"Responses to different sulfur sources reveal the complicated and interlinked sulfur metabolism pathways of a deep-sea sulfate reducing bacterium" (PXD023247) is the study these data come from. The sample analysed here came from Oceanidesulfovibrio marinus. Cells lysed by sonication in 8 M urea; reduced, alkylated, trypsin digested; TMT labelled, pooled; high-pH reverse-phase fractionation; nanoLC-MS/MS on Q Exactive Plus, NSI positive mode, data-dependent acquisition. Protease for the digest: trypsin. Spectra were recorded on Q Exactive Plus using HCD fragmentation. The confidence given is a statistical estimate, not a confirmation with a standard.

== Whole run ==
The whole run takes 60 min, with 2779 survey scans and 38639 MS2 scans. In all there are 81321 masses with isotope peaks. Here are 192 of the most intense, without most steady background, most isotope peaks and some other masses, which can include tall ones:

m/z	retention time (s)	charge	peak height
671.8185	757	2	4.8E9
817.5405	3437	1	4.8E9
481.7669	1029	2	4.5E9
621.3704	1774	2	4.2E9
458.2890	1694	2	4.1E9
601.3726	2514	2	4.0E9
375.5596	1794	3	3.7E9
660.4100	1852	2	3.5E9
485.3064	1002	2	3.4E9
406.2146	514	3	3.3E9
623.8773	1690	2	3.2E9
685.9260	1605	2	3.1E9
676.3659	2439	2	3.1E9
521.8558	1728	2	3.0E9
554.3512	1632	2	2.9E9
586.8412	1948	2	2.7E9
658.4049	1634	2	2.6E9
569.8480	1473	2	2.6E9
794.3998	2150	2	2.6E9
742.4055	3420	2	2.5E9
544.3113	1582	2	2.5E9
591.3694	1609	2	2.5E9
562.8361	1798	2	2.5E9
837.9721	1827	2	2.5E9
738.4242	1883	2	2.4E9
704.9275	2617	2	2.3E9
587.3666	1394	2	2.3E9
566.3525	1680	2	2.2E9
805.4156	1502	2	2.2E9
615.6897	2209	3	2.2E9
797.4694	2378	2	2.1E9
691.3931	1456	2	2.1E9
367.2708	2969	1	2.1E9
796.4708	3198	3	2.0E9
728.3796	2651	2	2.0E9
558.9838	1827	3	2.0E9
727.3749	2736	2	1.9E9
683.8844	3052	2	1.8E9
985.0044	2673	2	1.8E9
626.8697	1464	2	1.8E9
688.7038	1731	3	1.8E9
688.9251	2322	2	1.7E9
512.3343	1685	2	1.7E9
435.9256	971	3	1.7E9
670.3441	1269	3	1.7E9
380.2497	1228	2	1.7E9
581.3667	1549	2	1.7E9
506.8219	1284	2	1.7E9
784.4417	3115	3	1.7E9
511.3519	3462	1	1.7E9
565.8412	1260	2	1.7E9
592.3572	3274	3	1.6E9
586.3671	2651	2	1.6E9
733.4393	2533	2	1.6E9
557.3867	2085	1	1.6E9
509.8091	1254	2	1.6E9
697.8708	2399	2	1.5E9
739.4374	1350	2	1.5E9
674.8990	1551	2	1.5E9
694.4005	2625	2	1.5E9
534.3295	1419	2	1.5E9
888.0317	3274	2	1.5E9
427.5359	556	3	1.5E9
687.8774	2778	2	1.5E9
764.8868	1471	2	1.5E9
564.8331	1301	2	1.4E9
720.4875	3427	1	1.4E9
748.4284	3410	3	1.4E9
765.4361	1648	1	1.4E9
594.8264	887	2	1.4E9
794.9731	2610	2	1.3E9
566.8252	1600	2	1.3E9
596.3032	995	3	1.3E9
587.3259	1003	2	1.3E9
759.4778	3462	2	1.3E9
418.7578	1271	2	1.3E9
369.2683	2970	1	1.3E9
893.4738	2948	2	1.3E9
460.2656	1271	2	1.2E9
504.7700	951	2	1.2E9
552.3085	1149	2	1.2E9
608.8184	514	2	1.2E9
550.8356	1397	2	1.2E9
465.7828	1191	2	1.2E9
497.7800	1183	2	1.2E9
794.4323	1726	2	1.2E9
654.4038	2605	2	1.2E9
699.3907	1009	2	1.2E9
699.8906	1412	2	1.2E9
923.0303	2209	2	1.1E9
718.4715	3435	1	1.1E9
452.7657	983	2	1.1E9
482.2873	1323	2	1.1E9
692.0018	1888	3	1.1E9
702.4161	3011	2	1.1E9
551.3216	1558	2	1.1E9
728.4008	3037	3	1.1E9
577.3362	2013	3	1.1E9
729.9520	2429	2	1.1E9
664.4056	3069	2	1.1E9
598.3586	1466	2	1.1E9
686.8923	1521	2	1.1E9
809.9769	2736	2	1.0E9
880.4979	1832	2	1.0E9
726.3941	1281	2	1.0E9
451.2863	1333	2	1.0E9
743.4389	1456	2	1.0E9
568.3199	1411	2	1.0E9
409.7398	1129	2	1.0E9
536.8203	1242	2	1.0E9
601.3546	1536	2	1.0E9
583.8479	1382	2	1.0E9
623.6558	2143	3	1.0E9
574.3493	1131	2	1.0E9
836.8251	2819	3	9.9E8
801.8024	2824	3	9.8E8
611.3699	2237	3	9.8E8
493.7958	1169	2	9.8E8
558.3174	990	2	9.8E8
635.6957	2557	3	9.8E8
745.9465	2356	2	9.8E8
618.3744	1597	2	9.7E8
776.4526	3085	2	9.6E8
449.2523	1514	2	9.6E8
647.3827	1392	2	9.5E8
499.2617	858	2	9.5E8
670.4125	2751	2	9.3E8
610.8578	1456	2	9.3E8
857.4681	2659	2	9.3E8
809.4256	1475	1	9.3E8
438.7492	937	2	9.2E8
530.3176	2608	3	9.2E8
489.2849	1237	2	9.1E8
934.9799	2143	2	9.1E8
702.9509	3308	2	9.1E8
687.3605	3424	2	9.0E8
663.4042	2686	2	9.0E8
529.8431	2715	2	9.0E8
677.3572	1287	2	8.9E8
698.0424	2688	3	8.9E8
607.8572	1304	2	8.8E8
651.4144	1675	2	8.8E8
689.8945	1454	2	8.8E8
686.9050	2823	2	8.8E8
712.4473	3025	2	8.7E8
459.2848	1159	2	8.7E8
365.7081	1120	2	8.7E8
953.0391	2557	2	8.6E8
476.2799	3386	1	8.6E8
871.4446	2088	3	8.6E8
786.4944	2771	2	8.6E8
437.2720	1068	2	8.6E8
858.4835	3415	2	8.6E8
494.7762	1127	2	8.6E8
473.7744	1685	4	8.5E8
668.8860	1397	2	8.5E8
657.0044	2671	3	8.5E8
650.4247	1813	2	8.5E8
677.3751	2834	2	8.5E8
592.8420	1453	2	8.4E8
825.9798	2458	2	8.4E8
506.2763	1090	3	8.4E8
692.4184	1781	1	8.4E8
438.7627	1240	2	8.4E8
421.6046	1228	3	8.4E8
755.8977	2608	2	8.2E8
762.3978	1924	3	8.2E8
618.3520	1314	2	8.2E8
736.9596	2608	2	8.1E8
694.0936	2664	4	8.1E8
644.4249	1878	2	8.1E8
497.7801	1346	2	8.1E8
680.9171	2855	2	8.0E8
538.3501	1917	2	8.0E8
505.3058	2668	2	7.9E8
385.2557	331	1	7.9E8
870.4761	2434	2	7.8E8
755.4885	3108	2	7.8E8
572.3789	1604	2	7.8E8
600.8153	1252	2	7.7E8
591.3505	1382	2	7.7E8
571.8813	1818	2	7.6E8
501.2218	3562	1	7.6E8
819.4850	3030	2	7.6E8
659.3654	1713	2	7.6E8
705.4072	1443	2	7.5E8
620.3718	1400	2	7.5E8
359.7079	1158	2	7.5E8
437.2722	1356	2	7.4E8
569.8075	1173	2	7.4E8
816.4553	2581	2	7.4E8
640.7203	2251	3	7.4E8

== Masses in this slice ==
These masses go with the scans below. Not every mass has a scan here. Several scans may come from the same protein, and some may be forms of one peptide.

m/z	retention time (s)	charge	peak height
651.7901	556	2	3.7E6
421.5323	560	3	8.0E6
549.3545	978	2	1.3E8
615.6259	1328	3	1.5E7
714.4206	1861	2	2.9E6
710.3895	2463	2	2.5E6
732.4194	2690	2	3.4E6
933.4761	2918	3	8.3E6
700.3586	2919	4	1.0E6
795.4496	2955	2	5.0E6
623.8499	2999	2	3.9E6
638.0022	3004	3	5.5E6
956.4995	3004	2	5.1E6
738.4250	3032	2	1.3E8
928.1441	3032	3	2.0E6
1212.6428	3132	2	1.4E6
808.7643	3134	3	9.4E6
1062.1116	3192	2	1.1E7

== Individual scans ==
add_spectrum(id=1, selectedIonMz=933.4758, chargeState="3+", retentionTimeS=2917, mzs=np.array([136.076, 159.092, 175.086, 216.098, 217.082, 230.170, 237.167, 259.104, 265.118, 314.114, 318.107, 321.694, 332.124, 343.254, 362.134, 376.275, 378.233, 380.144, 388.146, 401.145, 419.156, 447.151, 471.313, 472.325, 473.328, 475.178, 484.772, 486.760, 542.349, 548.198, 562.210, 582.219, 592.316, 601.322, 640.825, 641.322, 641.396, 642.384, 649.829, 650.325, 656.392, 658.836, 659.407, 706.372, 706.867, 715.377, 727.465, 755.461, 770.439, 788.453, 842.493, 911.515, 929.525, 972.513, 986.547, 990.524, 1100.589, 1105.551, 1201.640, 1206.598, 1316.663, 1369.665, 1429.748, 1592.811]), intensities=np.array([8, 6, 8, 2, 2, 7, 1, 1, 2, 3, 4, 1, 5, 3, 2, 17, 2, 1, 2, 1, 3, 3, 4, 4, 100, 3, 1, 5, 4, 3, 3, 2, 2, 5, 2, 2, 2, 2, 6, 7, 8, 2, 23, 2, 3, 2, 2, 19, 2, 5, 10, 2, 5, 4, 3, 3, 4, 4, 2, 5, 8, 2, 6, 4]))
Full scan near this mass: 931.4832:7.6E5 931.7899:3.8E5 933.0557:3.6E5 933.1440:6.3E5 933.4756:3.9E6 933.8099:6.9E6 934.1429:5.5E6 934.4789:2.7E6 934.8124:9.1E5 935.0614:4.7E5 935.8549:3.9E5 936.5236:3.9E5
Peak labels: {"376.275": "y(1)", "473.328": "y(2)", "237.167": "y(2)++", "659.407": "y(3)", "788.453": "y(4)", "990.524": "y(5)", "1105.551": "y(6)", "1206.598": "y(7)", "1369.665": "y(8)", "343.254": "b(1)", "471.313": "b(2)", "542.349": "b(3)", "656.392": "b(4)", "755.461": "b(5)", "842.493": "b(6)", "929.525": "b(7)", "986.547": "b(8)", "1100.589": "b(9)", "1201.640": "b(10)", "1316.663": "b(11)", "1429.748": "b(12)", "1592.811": "b(13)", "641.396": "y(3)-H2O", "642.384": "y(3)-NH3", "321.694": "y(3)-NH3++", "770.439": "y(4)-H2O", "972.513": "y(5)-H2O", "486.760": "y(5)-H2O++", "911.515": "b(7)-H2O", "727.465": "a(5)", "216.098": "internal NT", "217.082": "internal TD", "259.104": "internal SGN", "265.118": "internal YT", "314.114": "internal W[Oxidation]E-H2O", "318.107": "internal DW[Oxidation]", "332.124": "internal W[Oxidation]E", "362.134": "internal YTD-H2O", "380.144": "internal YTD", "388.146": "internal GNTD", "401.145": "internal TDW[Oxidation]-H2O", "419.156": "internal TDW[Oxidation]", "447.151": "internal DW[Oxidation]E", "548.198": "internal TDW[Oxidation]E", "582.219": "internal YTDW[Oxidation]", "136.076": "imm. Y", "159.092": "imm. W", "230.170": "whole tag"}
ID: [TMT6plex]-LQANVSSGNTDLYTDW[Oxidation]EWPK[TMT6plex]
Estimated confidence: 90%

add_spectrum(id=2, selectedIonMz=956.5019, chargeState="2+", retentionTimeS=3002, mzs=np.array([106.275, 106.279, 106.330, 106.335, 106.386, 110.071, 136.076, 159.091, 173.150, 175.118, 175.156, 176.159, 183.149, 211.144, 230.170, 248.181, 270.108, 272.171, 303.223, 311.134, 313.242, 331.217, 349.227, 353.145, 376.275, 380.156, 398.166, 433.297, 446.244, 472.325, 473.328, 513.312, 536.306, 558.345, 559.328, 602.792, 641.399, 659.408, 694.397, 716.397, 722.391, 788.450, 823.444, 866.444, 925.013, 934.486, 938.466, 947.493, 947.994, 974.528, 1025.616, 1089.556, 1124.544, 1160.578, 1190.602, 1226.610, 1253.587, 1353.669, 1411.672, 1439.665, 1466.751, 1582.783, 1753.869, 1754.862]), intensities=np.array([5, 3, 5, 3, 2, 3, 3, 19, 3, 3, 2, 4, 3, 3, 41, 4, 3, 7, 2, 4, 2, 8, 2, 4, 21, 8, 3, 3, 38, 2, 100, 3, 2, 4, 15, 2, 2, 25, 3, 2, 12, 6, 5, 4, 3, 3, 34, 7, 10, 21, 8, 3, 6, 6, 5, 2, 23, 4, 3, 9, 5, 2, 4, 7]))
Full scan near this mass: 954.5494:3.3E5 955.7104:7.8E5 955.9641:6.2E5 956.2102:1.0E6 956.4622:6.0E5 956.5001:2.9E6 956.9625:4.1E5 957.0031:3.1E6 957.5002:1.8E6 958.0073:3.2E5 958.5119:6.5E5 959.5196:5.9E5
Compared with scan 1, the neutral mass is about 886.42 Da lighter. The peaks in common include that scan's y(1), y(2), y(3) and y(4).
Peak labels: {"376.275": "y(1)", "473.328": "y(2)", "659.408": "y(3)", "788.450": "y(4)", "974.528": "y(5)", "1089.556": "y(6)", "1190.602": "y(7)", "1353.669": "y(8)", "1466.751": "y(9)", "331.217": "b(1)", "446.244": "b(2)", "559.328": "b(3)", "722.391": "b(4)", "823.444": "b(5)", "938.466": "b(6)", "1124.544": "b(7)", "1253.587": "b(8)", "1439.665": "b(9)", "641.399": "y(3)-H2O", "303.223": "a(1)", "694.397": "a(4)", "1411.672": "a(9)", "947.493": "parent-H2O++", "136.076": "imm. Y", "159.091": "imm. W", "230.170": "whole tag", "947.994": "parent-H2O++ isotope"}
ID: [TMT6plex]-TDLYTDWEWPK[TMT6plex]
Estimated confidence: 99%

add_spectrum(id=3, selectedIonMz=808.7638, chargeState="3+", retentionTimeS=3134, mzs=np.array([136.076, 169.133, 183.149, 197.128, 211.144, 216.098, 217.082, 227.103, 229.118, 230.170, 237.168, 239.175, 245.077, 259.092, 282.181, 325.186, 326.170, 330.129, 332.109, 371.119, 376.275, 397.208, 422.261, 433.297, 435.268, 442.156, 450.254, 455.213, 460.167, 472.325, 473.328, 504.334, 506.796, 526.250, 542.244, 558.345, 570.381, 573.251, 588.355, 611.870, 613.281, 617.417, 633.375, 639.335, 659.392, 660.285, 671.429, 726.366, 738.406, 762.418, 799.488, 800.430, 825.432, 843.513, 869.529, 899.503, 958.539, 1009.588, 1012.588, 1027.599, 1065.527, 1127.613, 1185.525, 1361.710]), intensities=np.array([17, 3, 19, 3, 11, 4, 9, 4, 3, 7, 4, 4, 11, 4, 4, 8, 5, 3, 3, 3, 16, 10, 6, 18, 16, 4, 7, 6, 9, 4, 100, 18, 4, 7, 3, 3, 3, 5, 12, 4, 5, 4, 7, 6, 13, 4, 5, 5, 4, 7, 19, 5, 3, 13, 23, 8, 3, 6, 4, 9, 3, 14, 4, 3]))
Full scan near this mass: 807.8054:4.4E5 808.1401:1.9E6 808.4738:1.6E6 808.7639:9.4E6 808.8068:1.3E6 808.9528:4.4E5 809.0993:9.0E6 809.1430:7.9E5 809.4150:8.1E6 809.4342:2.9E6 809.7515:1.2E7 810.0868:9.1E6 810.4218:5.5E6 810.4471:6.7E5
Peak labels: {"376.275": "y(1)", "473.328": "y(2)", "237.168": "y(2)++", "588.355": "y(3)", "659.392": "y(4)", "869.529": "y(6)", "435.268": "y(6)++", "1027.599": "y(8)", "245.077": "b(2)", "332.109": "b(3)", "460.167": "b(5)", "573.251": "b(6)", "660.285": "b(7)", "1185.525": "b(12)", "1009.588": "y(8)-H2O", "611.870": "y(10)-NH3++", "371.119": "b(4)-H2O", "442.156": "b(5)-H2O", "217.082": "a(2)", "169.133": "internal PV-CO", "183.149": "internal PI-CO", "197.128": "internal PV", "211.144": "internal PI", "216.098": "internal SGA", "229.118": "internal VE", "259.092": "internal EE", "282.181": "internal PIA", "326.170": "internal PVE", "330.129": "internal EEA", "397.208": "internal PIAD", "455.213": "internal PVEE", "526.250": "internal PVEEA", "639.335": "internal PVEEAL", "230.170": "whole tag"}
ID: DESGALSPVEEALVGTPIADPK[TMT6plex]
Estimated confidence: 99%

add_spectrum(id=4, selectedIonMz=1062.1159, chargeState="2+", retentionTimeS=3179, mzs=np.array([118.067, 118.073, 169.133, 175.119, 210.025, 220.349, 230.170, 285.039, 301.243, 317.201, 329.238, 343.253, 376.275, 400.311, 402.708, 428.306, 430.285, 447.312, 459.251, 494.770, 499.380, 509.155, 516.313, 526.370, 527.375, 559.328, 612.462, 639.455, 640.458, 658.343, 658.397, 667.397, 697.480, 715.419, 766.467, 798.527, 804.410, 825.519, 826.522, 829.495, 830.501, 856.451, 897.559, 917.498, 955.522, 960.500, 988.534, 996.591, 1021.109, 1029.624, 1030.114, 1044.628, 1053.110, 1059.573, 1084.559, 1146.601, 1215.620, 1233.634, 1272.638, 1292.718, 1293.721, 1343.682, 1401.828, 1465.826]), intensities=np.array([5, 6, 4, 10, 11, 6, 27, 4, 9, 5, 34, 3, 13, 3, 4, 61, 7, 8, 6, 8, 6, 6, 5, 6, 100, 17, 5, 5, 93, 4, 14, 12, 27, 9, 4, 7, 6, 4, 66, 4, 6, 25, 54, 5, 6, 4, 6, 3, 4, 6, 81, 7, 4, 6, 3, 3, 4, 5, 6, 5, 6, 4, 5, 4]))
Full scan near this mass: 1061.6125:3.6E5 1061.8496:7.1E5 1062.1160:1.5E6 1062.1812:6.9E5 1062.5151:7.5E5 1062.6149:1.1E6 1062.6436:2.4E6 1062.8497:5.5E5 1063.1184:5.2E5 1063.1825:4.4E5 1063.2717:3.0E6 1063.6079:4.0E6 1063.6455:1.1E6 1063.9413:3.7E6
Peak labels: {"376.275": "y(1)", "447.312": "y(2)", "667.397": "y(4)", "766.467": "y(5)", "1465.826": "y(12)", "317.201": "b(1)", "430.285": "b(2)", "559.328": "b(3)", "658.397": "b(4)", "715.419": "b(5)", "996.591": "b(8)", "1401.828": "y(12)-CH4SO", "1030.114": "parent-CH4SO++", "1053.110": "parent-H2O++", "230.170": "whole tag"}
ID: [TMT6plex]-SIEVGPLATM[Oxidation]LVGYAK[TMT6plex]
Estimated confidence: 90%

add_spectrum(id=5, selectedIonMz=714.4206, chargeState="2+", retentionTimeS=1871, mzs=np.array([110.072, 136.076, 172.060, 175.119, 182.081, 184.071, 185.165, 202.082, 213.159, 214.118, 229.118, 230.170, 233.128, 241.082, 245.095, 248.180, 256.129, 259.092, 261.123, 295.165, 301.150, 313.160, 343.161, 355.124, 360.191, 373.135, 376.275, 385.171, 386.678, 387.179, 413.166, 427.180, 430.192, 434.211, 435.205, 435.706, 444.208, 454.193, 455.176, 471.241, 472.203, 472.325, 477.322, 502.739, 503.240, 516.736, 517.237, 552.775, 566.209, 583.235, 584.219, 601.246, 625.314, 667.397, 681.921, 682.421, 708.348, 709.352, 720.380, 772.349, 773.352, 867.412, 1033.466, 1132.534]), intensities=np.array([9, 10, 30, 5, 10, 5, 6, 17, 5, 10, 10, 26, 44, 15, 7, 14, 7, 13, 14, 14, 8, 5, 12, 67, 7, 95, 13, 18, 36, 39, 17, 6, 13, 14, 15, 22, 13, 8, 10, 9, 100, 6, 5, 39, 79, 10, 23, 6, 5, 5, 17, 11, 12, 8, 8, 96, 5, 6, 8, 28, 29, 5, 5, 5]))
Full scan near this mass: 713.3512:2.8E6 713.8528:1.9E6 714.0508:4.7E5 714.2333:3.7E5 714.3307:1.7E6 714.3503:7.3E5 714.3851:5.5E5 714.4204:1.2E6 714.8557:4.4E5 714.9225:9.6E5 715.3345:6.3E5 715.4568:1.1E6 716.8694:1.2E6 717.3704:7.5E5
Peak labels: none made
ID: unidentified

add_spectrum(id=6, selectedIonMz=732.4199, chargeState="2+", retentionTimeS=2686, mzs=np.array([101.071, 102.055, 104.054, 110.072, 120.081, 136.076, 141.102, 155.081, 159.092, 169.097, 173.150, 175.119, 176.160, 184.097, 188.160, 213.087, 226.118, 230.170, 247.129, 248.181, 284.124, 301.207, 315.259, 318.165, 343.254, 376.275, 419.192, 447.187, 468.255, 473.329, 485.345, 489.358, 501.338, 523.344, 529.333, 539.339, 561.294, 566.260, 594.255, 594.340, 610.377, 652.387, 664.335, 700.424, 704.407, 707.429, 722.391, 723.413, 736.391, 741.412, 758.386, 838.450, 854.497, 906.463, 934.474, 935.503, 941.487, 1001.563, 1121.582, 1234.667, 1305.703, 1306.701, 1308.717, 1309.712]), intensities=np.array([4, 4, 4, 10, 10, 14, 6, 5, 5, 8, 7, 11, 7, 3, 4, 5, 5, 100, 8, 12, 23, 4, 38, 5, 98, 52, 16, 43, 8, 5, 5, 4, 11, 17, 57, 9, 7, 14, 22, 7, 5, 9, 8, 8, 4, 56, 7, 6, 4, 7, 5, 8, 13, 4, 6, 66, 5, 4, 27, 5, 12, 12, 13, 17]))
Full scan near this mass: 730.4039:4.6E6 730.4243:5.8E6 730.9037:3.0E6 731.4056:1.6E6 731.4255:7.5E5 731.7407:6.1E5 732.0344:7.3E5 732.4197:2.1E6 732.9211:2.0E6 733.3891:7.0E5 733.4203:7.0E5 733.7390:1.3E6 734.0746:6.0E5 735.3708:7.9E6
Peak labels: {"376.275": "y(1)", "523.344": "y(2)", "652.387": "y(3)", "838.450": "y(5)", "935.503": "y(6)", "468.255": "y(6)++", "1121.582": "y(7)", "561.294": "y(7)++", "343.254": "b(1)", "529.333": "b(2)", "941.487": "b(6)", "315.259": "a(1)", "501.338": "a(2)", "723.413": "parent-H2O++", "155.081": "internal PG", "284.124": "internal PGE", "102.055": "imm. E", "120.081": "imm. F", "159.092": "imm. W", "230.170": "whole tag"}
ID: [TMT6plex]-IWPGEEFK[TMT6plex]
Estimated confidence: 99%

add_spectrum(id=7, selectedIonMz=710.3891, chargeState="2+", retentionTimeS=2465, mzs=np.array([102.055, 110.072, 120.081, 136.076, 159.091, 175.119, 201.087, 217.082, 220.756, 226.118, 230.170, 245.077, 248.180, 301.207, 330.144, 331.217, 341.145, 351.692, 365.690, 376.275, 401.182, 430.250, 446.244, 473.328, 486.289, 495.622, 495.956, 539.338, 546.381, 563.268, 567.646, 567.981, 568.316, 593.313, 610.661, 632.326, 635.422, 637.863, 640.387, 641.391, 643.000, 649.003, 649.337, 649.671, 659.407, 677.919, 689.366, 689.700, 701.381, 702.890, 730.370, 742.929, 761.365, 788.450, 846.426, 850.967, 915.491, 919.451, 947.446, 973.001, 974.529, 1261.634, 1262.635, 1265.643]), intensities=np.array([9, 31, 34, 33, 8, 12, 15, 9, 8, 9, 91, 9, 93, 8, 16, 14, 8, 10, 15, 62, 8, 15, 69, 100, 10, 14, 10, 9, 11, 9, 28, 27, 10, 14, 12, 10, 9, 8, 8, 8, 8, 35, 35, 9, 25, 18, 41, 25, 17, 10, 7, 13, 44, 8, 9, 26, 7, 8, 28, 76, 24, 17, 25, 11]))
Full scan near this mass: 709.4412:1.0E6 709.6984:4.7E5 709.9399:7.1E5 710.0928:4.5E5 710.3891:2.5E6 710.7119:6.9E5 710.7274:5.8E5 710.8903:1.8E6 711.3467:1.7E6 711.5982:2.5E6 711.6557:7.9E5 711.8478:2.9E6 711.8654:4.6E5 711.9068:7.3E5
Compared with scan 2, the neutral mass is about 492.23 Da lighter. Shared peaks include scan 2's b(1), b(2), y(1), y(2), y(3), y(4) and y(5). Moved by the same mass: that scan's b(7) to 632.326 (b(3) here), b(8) to 761.365 (b(4) here), b(9) to 947.446 (b(5) here).
Peak labels: {"376.275": "y(1)", "473.328": "y(2)", "659.407": "y(3)", "788.450": "y(4)", "974.529": "y(5)", "331.217": "b(1)", "446.244": "b(2)", "632.326": "b(3)", "761.365": "b(4)", "947.446": "b(5)", "919.451": "a(5)", "701.381": "parent-H2O++", "102.055": "imm. E", "159.091": "imm. W", "230.170": "whole tag"}
ID: [TMT6plex]-TDWEWPK[TMT6plex]
Estimated confidence: 99%

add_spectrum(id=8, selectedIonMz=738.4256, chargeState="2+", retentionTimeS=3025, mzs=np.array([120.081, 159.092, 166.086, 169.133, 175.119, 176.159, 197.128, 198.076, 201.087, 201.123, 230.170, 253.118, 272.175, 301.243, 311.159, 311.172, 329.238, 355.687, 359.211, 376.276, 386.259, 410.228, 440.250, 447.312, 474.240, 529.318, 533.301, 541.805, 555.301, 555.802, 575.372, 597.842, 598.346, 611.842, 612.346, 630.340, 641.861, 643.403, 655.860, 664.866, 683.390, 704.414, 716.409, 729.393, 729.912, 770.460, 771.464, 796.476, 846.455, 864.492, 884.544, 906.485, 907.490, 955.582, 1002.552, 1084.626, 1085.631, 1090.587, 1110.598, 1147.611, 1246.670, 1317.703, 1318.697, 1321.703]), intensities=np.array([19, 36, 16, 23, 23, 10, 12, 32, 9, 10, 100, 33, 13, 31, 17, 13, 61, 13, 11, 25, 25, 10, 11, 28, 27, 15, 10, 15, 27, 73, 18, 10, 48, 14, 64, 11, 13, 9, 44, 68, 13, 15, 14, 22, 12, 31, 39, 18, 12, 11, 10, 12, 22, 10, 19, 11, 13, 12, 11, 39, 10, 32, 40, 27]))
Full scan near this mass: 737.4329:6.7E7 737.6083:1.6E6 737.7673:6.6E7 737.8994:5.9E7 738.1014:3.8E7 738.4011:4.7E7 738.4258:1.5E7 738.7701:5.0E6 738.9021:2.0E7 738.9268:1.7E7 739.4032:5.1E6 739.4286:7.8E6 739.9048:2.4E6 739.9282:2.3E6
Peak labels: {"175.119": "y(1)", "533.301": "y(5)", "864.492": "y(8)", "1090.587": "y(10)", "1147.611": "y(11)", "329.238": "b(1)", "386.259": "b(2)", "683.390": "b(5)", "796.476": "b(6)", "301.243": "a(1)", "729.912": "parent-NH3++", "120.081": "imm. F", "230.170": "whole tag"}
ID: [TMT6plex]-VGPEALFSTLGR
Estimated confidence: 99%

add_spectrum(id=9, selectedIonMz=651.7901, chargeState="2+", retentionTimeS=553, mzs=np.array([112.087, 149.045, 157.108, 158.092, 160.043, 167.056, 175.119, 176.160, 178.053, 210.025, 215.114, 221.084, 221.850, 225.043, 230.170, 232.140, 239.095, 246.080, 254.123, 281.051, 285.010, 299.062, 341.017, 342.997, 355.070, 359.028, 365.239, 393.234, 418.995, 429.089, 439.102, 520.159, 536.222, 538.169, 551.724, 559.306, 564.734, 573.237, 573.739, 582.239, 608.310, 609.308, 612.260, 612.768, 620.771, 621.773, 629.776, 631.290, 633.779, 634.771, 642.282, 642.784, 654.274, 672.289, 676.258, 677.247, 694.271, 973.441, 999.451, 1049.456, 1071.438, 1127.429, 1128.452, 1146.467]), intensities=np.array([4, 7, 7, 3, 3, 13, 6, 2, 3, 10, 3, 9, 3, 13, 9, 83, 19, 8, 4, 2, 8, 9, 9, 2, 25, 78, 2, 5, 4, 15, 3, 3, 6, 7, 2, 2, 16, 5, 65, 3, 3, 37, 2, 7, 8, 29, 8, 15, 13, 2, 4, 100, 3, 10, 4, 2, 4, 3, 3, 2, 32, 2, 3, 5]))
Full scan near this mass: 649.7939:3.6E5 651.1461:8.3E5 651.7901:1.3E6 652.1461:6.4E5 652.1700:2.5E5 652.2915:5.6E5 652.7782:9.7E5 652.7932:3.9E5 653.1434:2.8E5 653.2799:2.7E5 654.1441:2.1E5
Peak labels: {"175.119": "y(1)", "232.140": "y(2)", "672.289": "y(6)", "393.234": "b(1)", "631.290": "b(3)", "1071.438": "b(7)", "536.222": "b(7)++", "1128.452": "b(8)", "564.734": "b(8)++", "157.108": "y(1)-H2O", "158.092": "y(1)-NH3", "215.114": "y(2)-NH3", "654.274": "y(6)-H2O", "365.239": "a(1)", "642.784": "parent-H2O++", "112.087": "imm. R-NH3", "230.170": "whole tag"}
ID: [TMT6plex]-YTDMHGDGR with a sodium ion in place of a proton (+21.982 Da); the site is not settled
Estimated confidence: 90%

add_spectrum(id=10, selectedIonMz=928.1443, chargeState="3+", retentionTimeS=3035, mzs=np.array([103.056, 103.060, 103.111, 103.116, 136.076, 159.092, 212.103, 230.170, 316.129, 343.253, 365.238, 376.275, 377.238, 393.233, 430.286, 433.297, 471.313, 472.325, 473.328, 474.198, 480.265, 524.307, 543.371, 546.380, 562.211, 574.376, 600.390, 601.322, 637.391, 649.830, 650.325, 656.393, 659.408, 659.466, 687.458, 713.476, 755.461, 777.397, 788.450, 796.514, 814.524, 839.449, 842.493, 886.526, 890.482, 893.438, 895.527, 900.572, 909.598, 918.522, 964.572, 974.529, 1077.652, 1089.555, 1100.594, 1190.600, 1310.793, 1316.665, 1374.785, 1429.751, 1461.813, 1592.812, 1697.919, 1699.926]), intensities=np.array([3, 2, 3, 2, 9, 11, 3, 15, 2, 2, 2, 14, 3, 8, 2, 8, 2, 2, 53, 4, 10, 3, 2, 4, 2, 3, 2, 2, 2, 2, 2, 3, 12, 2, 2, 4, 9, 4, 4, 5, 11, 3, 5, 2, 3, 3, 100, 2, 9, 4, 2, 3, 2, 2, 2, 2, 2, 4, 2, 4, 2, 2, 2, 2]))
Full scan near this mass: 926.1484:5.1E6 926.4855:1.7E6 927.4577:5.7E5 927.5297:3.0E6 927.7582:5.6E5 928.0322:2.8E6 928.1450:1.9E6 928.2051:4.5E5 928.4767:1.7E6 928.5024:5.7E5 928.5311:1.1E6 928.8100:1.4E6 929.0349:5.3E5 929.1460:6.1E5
Relative to scan 1, the neutral mass is about 15.99 Da lighter. The peaks in common include that scan's b(9), b(11), b(12), b(13), y(1), y(2), y(3) and y(4). Shifted by that mass: scan 1's y(5) to 974.529, y(6) to 1089.555, y(7) to 1190.600.
Peak labels: {"376.275": "y(1)", "473.328": "y(2)", "659.408": "y(3)", "788.450": "y(4)", "974.529": "y(5)", "1089.555": "y(6)", "1190.600": "y(7)", "343.253": "b(1)", "471.313": "b(2)", "656.393": "b(4)", "755.461": "b(5)", "842.493": "b(6)", "1100.594": "b(9)", "1316.665": "b(11)", "1429.751": "b(12)", "1592.812": "b(13)", "136.076": "imm. Y", "159.092": "imm. W", "230.170": "whole tag"}
ID: [TMT6plex]-LQANVSSGNTDLYTDWEWPK[TMT6plex]
Estimated confidence: 99%
Probably mixed in: [TMT6plex]-YSPAEISAM[Oxidation]ILGK[TMT6plex] (2+, m/z 927.53): y(2) 433.297, b(2) 480.265, y(3) 546.380, y(4) 659.466, b(5) 777.397, b(6) 890.482, y(7) 964.572, y(8) 1077.652, y(11) 1374.785, y(12) 1461.813

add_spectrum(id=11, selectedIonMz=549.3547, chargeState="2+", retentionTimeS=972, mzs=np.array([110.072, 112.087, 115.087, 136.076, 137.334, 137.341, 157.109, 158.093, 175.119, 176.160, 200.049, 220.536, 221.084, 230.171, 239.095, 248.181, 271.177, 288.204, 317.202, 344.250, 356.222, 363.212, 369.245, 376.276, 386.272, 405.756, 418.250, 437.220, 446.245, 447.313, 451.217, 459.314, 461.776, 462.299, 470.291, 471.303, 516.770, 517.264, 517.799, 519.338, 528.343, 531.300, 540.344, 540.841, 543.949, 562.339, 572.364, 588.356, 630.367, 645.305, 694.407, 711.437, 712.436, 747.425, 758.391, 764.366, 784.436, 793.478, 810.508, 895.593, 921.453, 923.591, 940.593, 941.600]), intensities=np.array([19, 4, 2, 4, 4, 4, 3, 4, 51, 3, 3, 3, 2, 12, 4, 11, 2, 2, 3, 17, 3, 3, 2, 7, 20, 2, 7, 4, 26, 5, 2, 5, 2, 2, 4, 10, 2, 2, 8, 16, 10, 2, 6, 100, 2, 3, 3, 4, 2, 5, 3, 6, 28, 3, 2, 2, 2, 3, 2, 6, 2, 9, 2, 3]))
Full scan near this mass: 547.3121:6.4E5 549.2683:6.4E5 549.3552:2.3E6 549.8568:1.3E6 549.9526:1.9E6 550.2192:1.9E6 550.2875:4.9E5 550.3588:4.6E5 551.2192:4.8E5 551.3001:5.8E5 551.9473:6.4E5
Peak labels: {"175.119": "y(1)", "288.204": "y(2)", "712.436": "y(6)", "386.272": "b(1)", "711.437": "b(4)", "356.222": "b(4)++", "810.508": "b(5)", "405.756": "b(5)++", "923.591": "b(6)", "462.299": "b(6)++", "157.109": "y(1)-H2O", "158.093": "y(1)-NH3", "271.177": "y(2)-NH3", "694.407": "b(4)-NH3", "793.478": "b(5)-NH3", "895.593": "a(6)", "540.841": "parent-NH3++", "112.087": "imm. R-NH3", "230.171": "whole tag"}
ID: [TMT6plex]-RPVEVLR
Estimated confidence: 65%
Other candidates: another sequence or form (35%)

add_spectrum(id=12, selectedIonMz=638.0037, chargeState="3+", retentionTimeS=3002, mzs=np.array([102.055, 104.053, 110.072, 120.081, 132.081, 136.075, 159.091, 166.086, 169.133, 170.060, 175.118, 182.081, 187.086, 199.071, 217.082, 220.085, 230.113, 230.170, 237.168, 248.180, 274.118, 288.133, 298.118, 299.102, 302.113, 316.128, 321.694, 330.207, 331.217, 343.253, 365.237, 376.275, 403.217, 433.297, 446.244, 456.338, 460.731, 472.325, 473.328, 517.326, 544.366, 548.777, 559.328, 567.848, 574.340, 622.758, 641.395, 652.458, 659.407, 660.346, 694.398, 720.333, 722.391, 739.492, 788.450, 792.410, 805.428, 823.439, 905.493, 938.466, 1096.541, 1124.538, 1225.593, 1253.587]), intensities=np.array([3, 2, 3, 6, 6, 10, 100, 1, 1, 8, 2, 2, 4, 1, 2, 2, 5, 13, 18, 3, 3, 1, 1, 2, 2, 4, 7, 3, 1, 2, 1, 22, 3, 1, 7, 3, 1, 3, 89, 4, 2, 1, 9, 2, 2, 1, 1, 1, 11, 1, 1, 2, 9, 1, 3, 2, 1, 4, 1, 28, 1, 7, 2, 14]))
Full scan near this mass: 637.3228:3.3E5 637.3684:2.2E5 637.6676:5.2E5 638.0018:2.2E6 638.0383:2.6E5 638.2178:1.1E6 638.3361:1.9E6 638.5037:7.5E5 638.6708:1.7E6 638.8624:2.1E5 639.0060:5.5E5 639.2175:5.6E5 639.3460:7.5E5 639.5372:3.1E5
The same neutral mass as scan 2, at another charge and at about the same time. The peaks in common include scan 2's b(5), b(6), b(7), b(8), y(1), y(2), y(3) and y(4).
Peak labels: {"376.275": "y(1)", "473.328": "y(2)", "237.168": "y(2)++", "659.407": "y(3)", "330.207": "y(3)++", "788.450": "y(4)", "331.217": "b(1)", "446.244": "b(2)", "559.328": "b(3)", "722.391": "b(4)", "823.439": "b(5)", "938.466": "b(6)", "1124.538": "b(7)", "1253.587": "b(8)", "641.395": "y(3)-H2O", "321.694": "y(3)-NH3++", "805.428": "b(5)-H2O", "694.398": "a(4)", "1225.593": "a(8)", "199.071": "internal TD-H2O", "217.082": "internal TD", "274.118": "internal DW-CO", "288.133": "internal WE-CO", "298.118": "internal WE-H2O", "302.113": "internal DW", "316.128": "internal WE", "102.055": "imm. E", "136.075": "imm. Y", "159.091": "imm. W", "230.170": "whole tag"}
ID: [TMT6plex]-TDLYTDWEWPK[TMT6plex]
Estimated confidence: 99%

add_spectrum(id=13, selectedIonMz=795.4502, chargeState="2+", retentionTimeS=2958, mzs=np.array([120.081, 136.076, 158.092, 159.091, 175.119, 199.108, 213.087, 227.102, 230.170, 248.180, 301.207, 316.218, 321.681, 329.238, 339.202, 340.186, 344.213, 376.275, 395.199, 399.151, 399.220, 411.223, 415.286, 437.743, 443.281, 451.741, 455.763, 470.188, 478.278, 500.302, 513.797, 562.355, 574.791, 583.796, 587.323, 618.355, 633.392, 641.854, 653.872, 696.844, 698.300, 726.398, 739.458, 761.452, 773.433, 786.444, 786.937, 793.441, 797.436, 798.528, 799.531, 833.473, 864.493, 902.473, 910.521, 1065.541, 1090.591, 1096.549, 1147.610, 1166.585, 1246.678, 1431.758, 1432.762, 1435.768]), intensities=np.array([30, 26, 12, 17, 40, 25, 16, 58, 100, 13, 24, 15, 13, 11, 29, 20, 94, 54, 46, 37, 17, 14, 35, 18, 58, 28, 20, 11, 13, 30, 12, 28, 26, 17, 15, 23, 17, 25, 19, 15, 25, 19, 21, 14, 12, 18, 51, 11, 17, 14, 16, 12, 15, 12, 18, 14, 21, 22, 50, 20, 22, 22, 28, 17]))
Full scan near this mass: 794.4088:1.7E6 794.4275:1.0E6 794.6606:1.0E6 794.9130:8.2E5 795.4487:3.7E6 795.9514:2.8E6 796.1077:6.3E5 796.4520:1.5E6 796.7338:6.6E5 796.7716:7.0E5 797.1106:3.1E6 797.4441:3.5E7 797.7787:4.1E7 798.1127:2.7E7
Relative to scan 8, the neutral mass is about 114.05 Da heavier. Shared peaks include scan 8's y(1), y(8), y(10) and y(11). Shifted by that mass: scan 8's b(1) to 443.281 (b(2) here), b(2) to 500.302 (b(3) here), b(5) to 797.436 (b(6) here), b(6) to 910.521 (b(7) here).
Peak labels: {"175.119": "y(1)", "864.493": "y(8)", "1090.591": "y(10)", "1147.610": "y(11)", "1246.678": "y(12)", "344.213": "b(1)", "443.281": "b(2)", "500.302": "b(3)", "726.398": "b(5)", "797.436": "b(6)", "910.521": "b(7)", "158.092": "y(1)-NH3", "316.218": "a(1)", "415.286": "a(2)", "786.444": "parent-H2O++", "786.937": "parent-NH3++", "411.223": "internal PEAL", "120.081": "imm. F", "230.170": "whole tag"}
ID: [TMT6plex]-NVGPEALFSTLGR
Estimated confidence: 99%

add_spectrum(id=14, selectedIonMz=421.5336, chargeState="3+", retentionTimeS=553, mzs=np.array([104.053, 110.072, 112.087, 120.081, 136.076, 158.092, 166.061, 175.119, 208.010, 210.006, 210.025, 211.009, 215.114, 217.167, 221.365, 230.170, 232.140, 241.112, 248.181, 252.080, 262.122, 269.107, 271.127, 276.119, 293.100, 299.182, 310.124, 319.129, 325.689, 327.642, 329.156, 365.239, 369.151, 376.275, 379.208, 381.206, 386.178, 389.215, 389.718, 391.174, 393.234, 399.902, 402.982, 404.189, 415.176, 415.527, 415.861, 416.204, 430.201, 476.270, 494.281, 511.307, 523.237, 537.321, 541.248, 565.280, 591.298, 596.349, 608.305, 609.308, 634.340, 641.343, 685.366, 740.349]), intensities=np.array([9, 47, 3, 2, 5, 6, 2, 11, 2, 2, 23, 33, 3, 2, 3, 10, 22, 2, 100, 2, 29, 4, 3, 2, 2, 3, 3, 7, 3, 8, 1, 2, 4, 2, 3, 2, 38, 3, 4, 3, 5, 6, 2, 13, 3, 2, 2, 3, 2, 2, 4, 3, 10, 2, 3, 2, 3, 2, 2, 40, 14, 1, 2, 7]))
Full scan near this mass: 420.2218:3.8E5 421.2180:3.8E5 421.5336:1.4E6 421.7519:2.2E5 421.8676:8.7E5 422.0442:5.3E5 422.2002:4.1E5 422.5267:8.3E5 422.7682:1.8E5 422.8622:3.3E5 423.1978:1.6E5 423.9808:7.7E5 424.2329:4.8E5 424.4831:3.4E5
Peak labels: none made
ID: unassigned

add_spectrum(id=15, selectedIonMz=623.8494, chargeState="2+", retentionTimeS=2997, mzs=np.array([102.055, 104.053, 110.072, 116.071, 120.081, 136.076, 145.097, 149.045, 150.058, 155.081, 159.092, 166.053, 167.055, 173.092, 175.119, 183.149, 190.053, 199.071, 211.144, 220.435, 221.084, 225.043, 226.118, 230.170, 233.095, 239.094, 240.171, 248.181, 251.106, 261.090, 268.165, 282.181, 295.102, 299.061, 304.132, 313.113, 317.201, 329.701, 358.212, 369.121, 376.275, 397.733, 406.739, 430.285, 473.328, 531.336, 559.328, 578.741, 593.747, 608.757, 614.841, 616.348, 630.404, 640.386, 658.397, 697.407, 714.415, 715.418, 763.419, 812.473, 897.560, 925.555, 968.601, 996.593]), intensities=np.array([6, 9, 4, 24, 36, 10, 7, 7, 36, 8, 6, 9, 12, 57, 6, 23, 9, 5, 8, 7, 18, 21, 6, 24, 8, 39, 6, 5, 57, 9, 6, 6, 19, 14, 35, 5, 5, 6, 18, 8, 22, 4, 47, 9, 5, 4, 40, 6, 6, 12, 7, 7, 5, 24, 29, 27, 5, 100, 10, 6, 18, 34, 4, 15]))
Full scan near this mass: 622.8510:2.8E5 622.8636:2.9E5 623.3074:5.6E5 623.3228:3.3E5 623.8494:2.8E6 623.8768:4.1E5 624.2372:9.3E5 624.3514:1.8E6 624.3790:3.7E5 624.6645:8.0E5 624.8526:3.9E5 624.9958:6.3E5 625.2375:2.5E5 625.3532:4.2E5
Compared with scan 4, the neutral mass is about 876.53 Da lighter. Shared peaks include scan 4's b(1), b(2), b(3), b(4), b(5) and b(8).
Peak labels: {"150.058": "y(1)", "251.106": "y(2)", "317.201": "b(1)", "430.285": "b(2)", "559.328": "b(3)", "658.397": "b(4)", "715.418": "b(5)", "812.473": "b(6)", "925.555": "b(7)", "996.593": "b(8)", "233.095": "y(2)-H2O", "304.132": "y(3)-H2O", "640.386": "b(4)-H2O", "697.407": "b(5)-H2O", "531.336": "a(3)", "630.404": "a(4)", "897.560": "a(7)", "968.601": "a(8)", "614.841": "parent-H2O++", "145.097": "internal AT-CO", "155.081": "internal GP", "173.092": "internal AT", "183.149": "internal PL-CO", "211.144": "internal PL", "268.165": "internal GPL", "282.181": "internal PLA", "102.055": "imm. E", "104.053": "imm. M", "230.170": "whole tag"}
ID: [TMT6plex]-SIEVGPLATM
Estimated confidence: 99%

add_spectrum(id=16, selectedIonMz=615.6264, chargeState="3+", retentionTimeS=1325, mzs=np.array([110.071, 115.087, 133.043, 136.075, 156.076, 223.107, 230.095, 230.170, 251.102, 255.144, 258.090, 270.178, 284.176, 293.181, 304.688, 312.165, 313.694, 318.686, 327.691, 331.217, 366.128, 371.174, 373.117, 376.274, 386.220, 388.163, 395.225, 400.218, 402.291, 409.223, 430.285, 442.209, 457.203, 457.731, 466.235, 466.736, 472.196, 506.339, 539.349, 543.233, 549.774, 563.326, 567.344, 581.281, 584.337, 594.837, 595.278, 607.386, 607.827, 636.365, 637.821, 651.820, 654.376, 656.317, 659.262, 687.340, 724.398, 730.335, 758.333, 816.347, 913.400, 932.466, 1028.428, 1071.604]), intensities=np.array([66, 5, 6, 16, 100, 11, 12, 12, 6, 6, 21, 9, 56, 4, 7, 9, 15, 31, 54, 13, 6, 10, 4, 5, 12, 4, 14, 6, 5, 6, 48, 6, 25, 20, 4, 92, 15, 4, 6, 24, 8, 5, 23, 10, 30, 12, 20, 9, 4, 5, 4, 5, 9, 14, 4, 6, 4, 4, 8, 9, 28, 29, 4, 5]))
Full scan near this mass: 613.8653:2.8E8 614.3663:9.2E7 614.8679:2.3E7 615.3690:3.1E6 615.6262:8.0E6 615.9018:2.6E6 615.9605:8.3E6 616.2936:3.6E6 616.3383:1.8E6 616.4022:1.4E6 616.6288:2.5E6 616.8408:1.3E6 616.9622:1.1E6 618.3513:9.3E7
Peak labels: {"156.076": "y(1)", "255.144": "y(2)", "312.165": "y(3)", "472.196": "y(4)", "543.233": "y(5)", "656.317": "y(6)", "816.347": "y(7)", "913.400": "y(8)", "457.203": "y(8)++", "1028.428": "y(9)", "331.217": "b(1)", "430.285": "b(2)", "567.344": "b(3)", "284.176": "b(3)++", "654.376": "b(4)", "327.691": "b(4)++", "409.223": "b(5)++", "932.466": "b(6)", "466.736": "b(6)++", "595.278": "b(8)++", "651.820": "b(9)++", "687.340": "b(10)++", "636.365": "b(4)-H2O", "318.686": "b(4)-H2O++", "400.218": "b(5)-H2O++", "457.731": "b(6)-H2O++", "402.291": "a(2)", "539.349": "a(3)", "223.107": "internal SY-CO", "230.095": "internal PC[Carbamidomethyl]-CO", "251.102": "internal SY", "258.090": "internal PC[Carbamidomethyl]", "366.128": "internal SYD", "371.174": "internal PC[Carbamidomethyl]I", "373.117": "internal DPC[Carbamidomethyl]", "388.163": "internal HSY", "442.209": "internal PC[Carbamidomethyl]IA", "659.262": "internal PC[Carbamidomethyl]IAC[Carbamidomethyl]G", "110.071": "imm. H", "133.043": "imm. C(cam)", "136.075": "imm. Y", "230.170": "whole tag"}
ID: [TMT6plex]-TVHSYDPC[Carbamidomethyl]IAC[Carbamidomethyl]GVH
Estimated confidence: 99%

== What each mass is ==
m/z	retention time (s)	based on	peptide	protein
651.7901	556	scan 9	[TMT6plex]-YTDMHGDGR with a sodium ion in place of a proton (+21.982 Da) (unlocalised)	Periplasmic [NiFe] hydrogenase large subunit (A0A6P1ZIP9)
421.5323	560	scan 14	unknown	-
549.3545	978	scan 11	[TMT6plex]-RPVEVLR (uncertain)	Periplasmic [NiFe] hydrogenase large subunit (A0A6P1ZIP9), if the peptide is right
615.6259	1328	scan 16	[TMT6plex]-TVHSYDPC[Carbamidomethyl]IAC[Carbamidomethyl]GVH	Periplasmic [NiFe] hydrogenase large subunit (A0A6P1ZIP9)
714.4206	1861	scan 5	unknown	-
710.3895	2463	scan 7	[TMT6plex]-TDWEWPK[TMT6plex]	Periplasmic [NiFe] hydrogenase large subunit (A0A6P1ZIP9)
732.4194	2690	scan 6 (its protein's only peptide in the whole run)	[TMT6plex]-IWPGEEFK[TMT6plex]	Glycosyltransferase (A0ABX6NAK2) (rests on one peptide)
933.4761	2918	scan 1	[TMT6plex]-LQANVSSGNTDLYTDW[Oxidation]EWPK[TMT6plex]	Periplasmic [NiFe] hydrogenase large subunit (A0A6P1ZIP9)
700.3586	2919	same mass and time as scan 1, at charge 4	[TMT6plex]-LQANVSSGNTDLYTDW[Oxidation]EWPK[TMT6plex]	Periplasmic [NiFe] hydrogenase large subunit (A0A6P1ZIP9)
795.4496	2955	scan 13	[TMT6plex]-NVGPEALFSTLGR	Periplasmic [NiFe] hydrogenase large subunit (A0A6P1ZIP9)
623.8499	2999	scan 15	[TMT6plex]-SIEVGPLATM	Periplasmic [NiFe] hydrogenase large subunit (A0A6P1ZIP9)
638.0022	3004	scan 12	[TMT6plex]-TDLYTDWEWPK[TMT6plex]	Periplasmic [NiFe] hydrogenase large subunit (A0A6P1ZIP9)
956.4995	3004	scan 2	[TMT6plex]-TDLYTDWEWPK[TMT6plex]	Periplasmic [NiFe] hydrogenase large subunit (A0A6P1ZIP9)
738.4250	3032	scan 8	[TMT6plex]-VGPEALFSTLGR	Periplasmic [NiFe] hydrogenase large subunit (A0A6P1ZIP9)
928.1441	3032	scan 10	[TMT6plex]-LQANVSSGNTDLYTDWEWPK[TMT6plex]	Periplasmic [NiFe] hydrogenase large subunit (A0A6P1ZIP9)
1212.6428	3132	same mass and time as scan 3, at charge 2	DESGALSPVEEALVGTPIADPK[TMT6plex]	Periplasmic [NiFe] hydrogenase large subunit (A0A6P1ZIP9)
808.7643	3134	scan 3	DESGALSPVEEALVGTPIADPK[TMT6plex]	Periplasmic [NiFe] hydrogenase large subunit (A0A6P1ZIP9)
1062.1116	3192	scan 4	[TMT6plex]-SIEVGPLATM[Oxidation]LVGYAK[TMT6plex]	Periplasmic [NiFe] hydrogenase large subunit (A0A6P1ZIP9)

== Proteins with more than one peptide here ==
- Scans 1, 2, 3, 4, 7, 8, 9, 10, 12, 13, 15 and 16: 10 peptides of Periplasmic [NiFe] hydrogenase large subunit (DQK91_07035, A0A6P1ZIP9). These scans cover residues 348-356, 369-384, 401-413, 435-454, 497-518 and 526-539 of its 554 residues. Scan 11 may belong here too.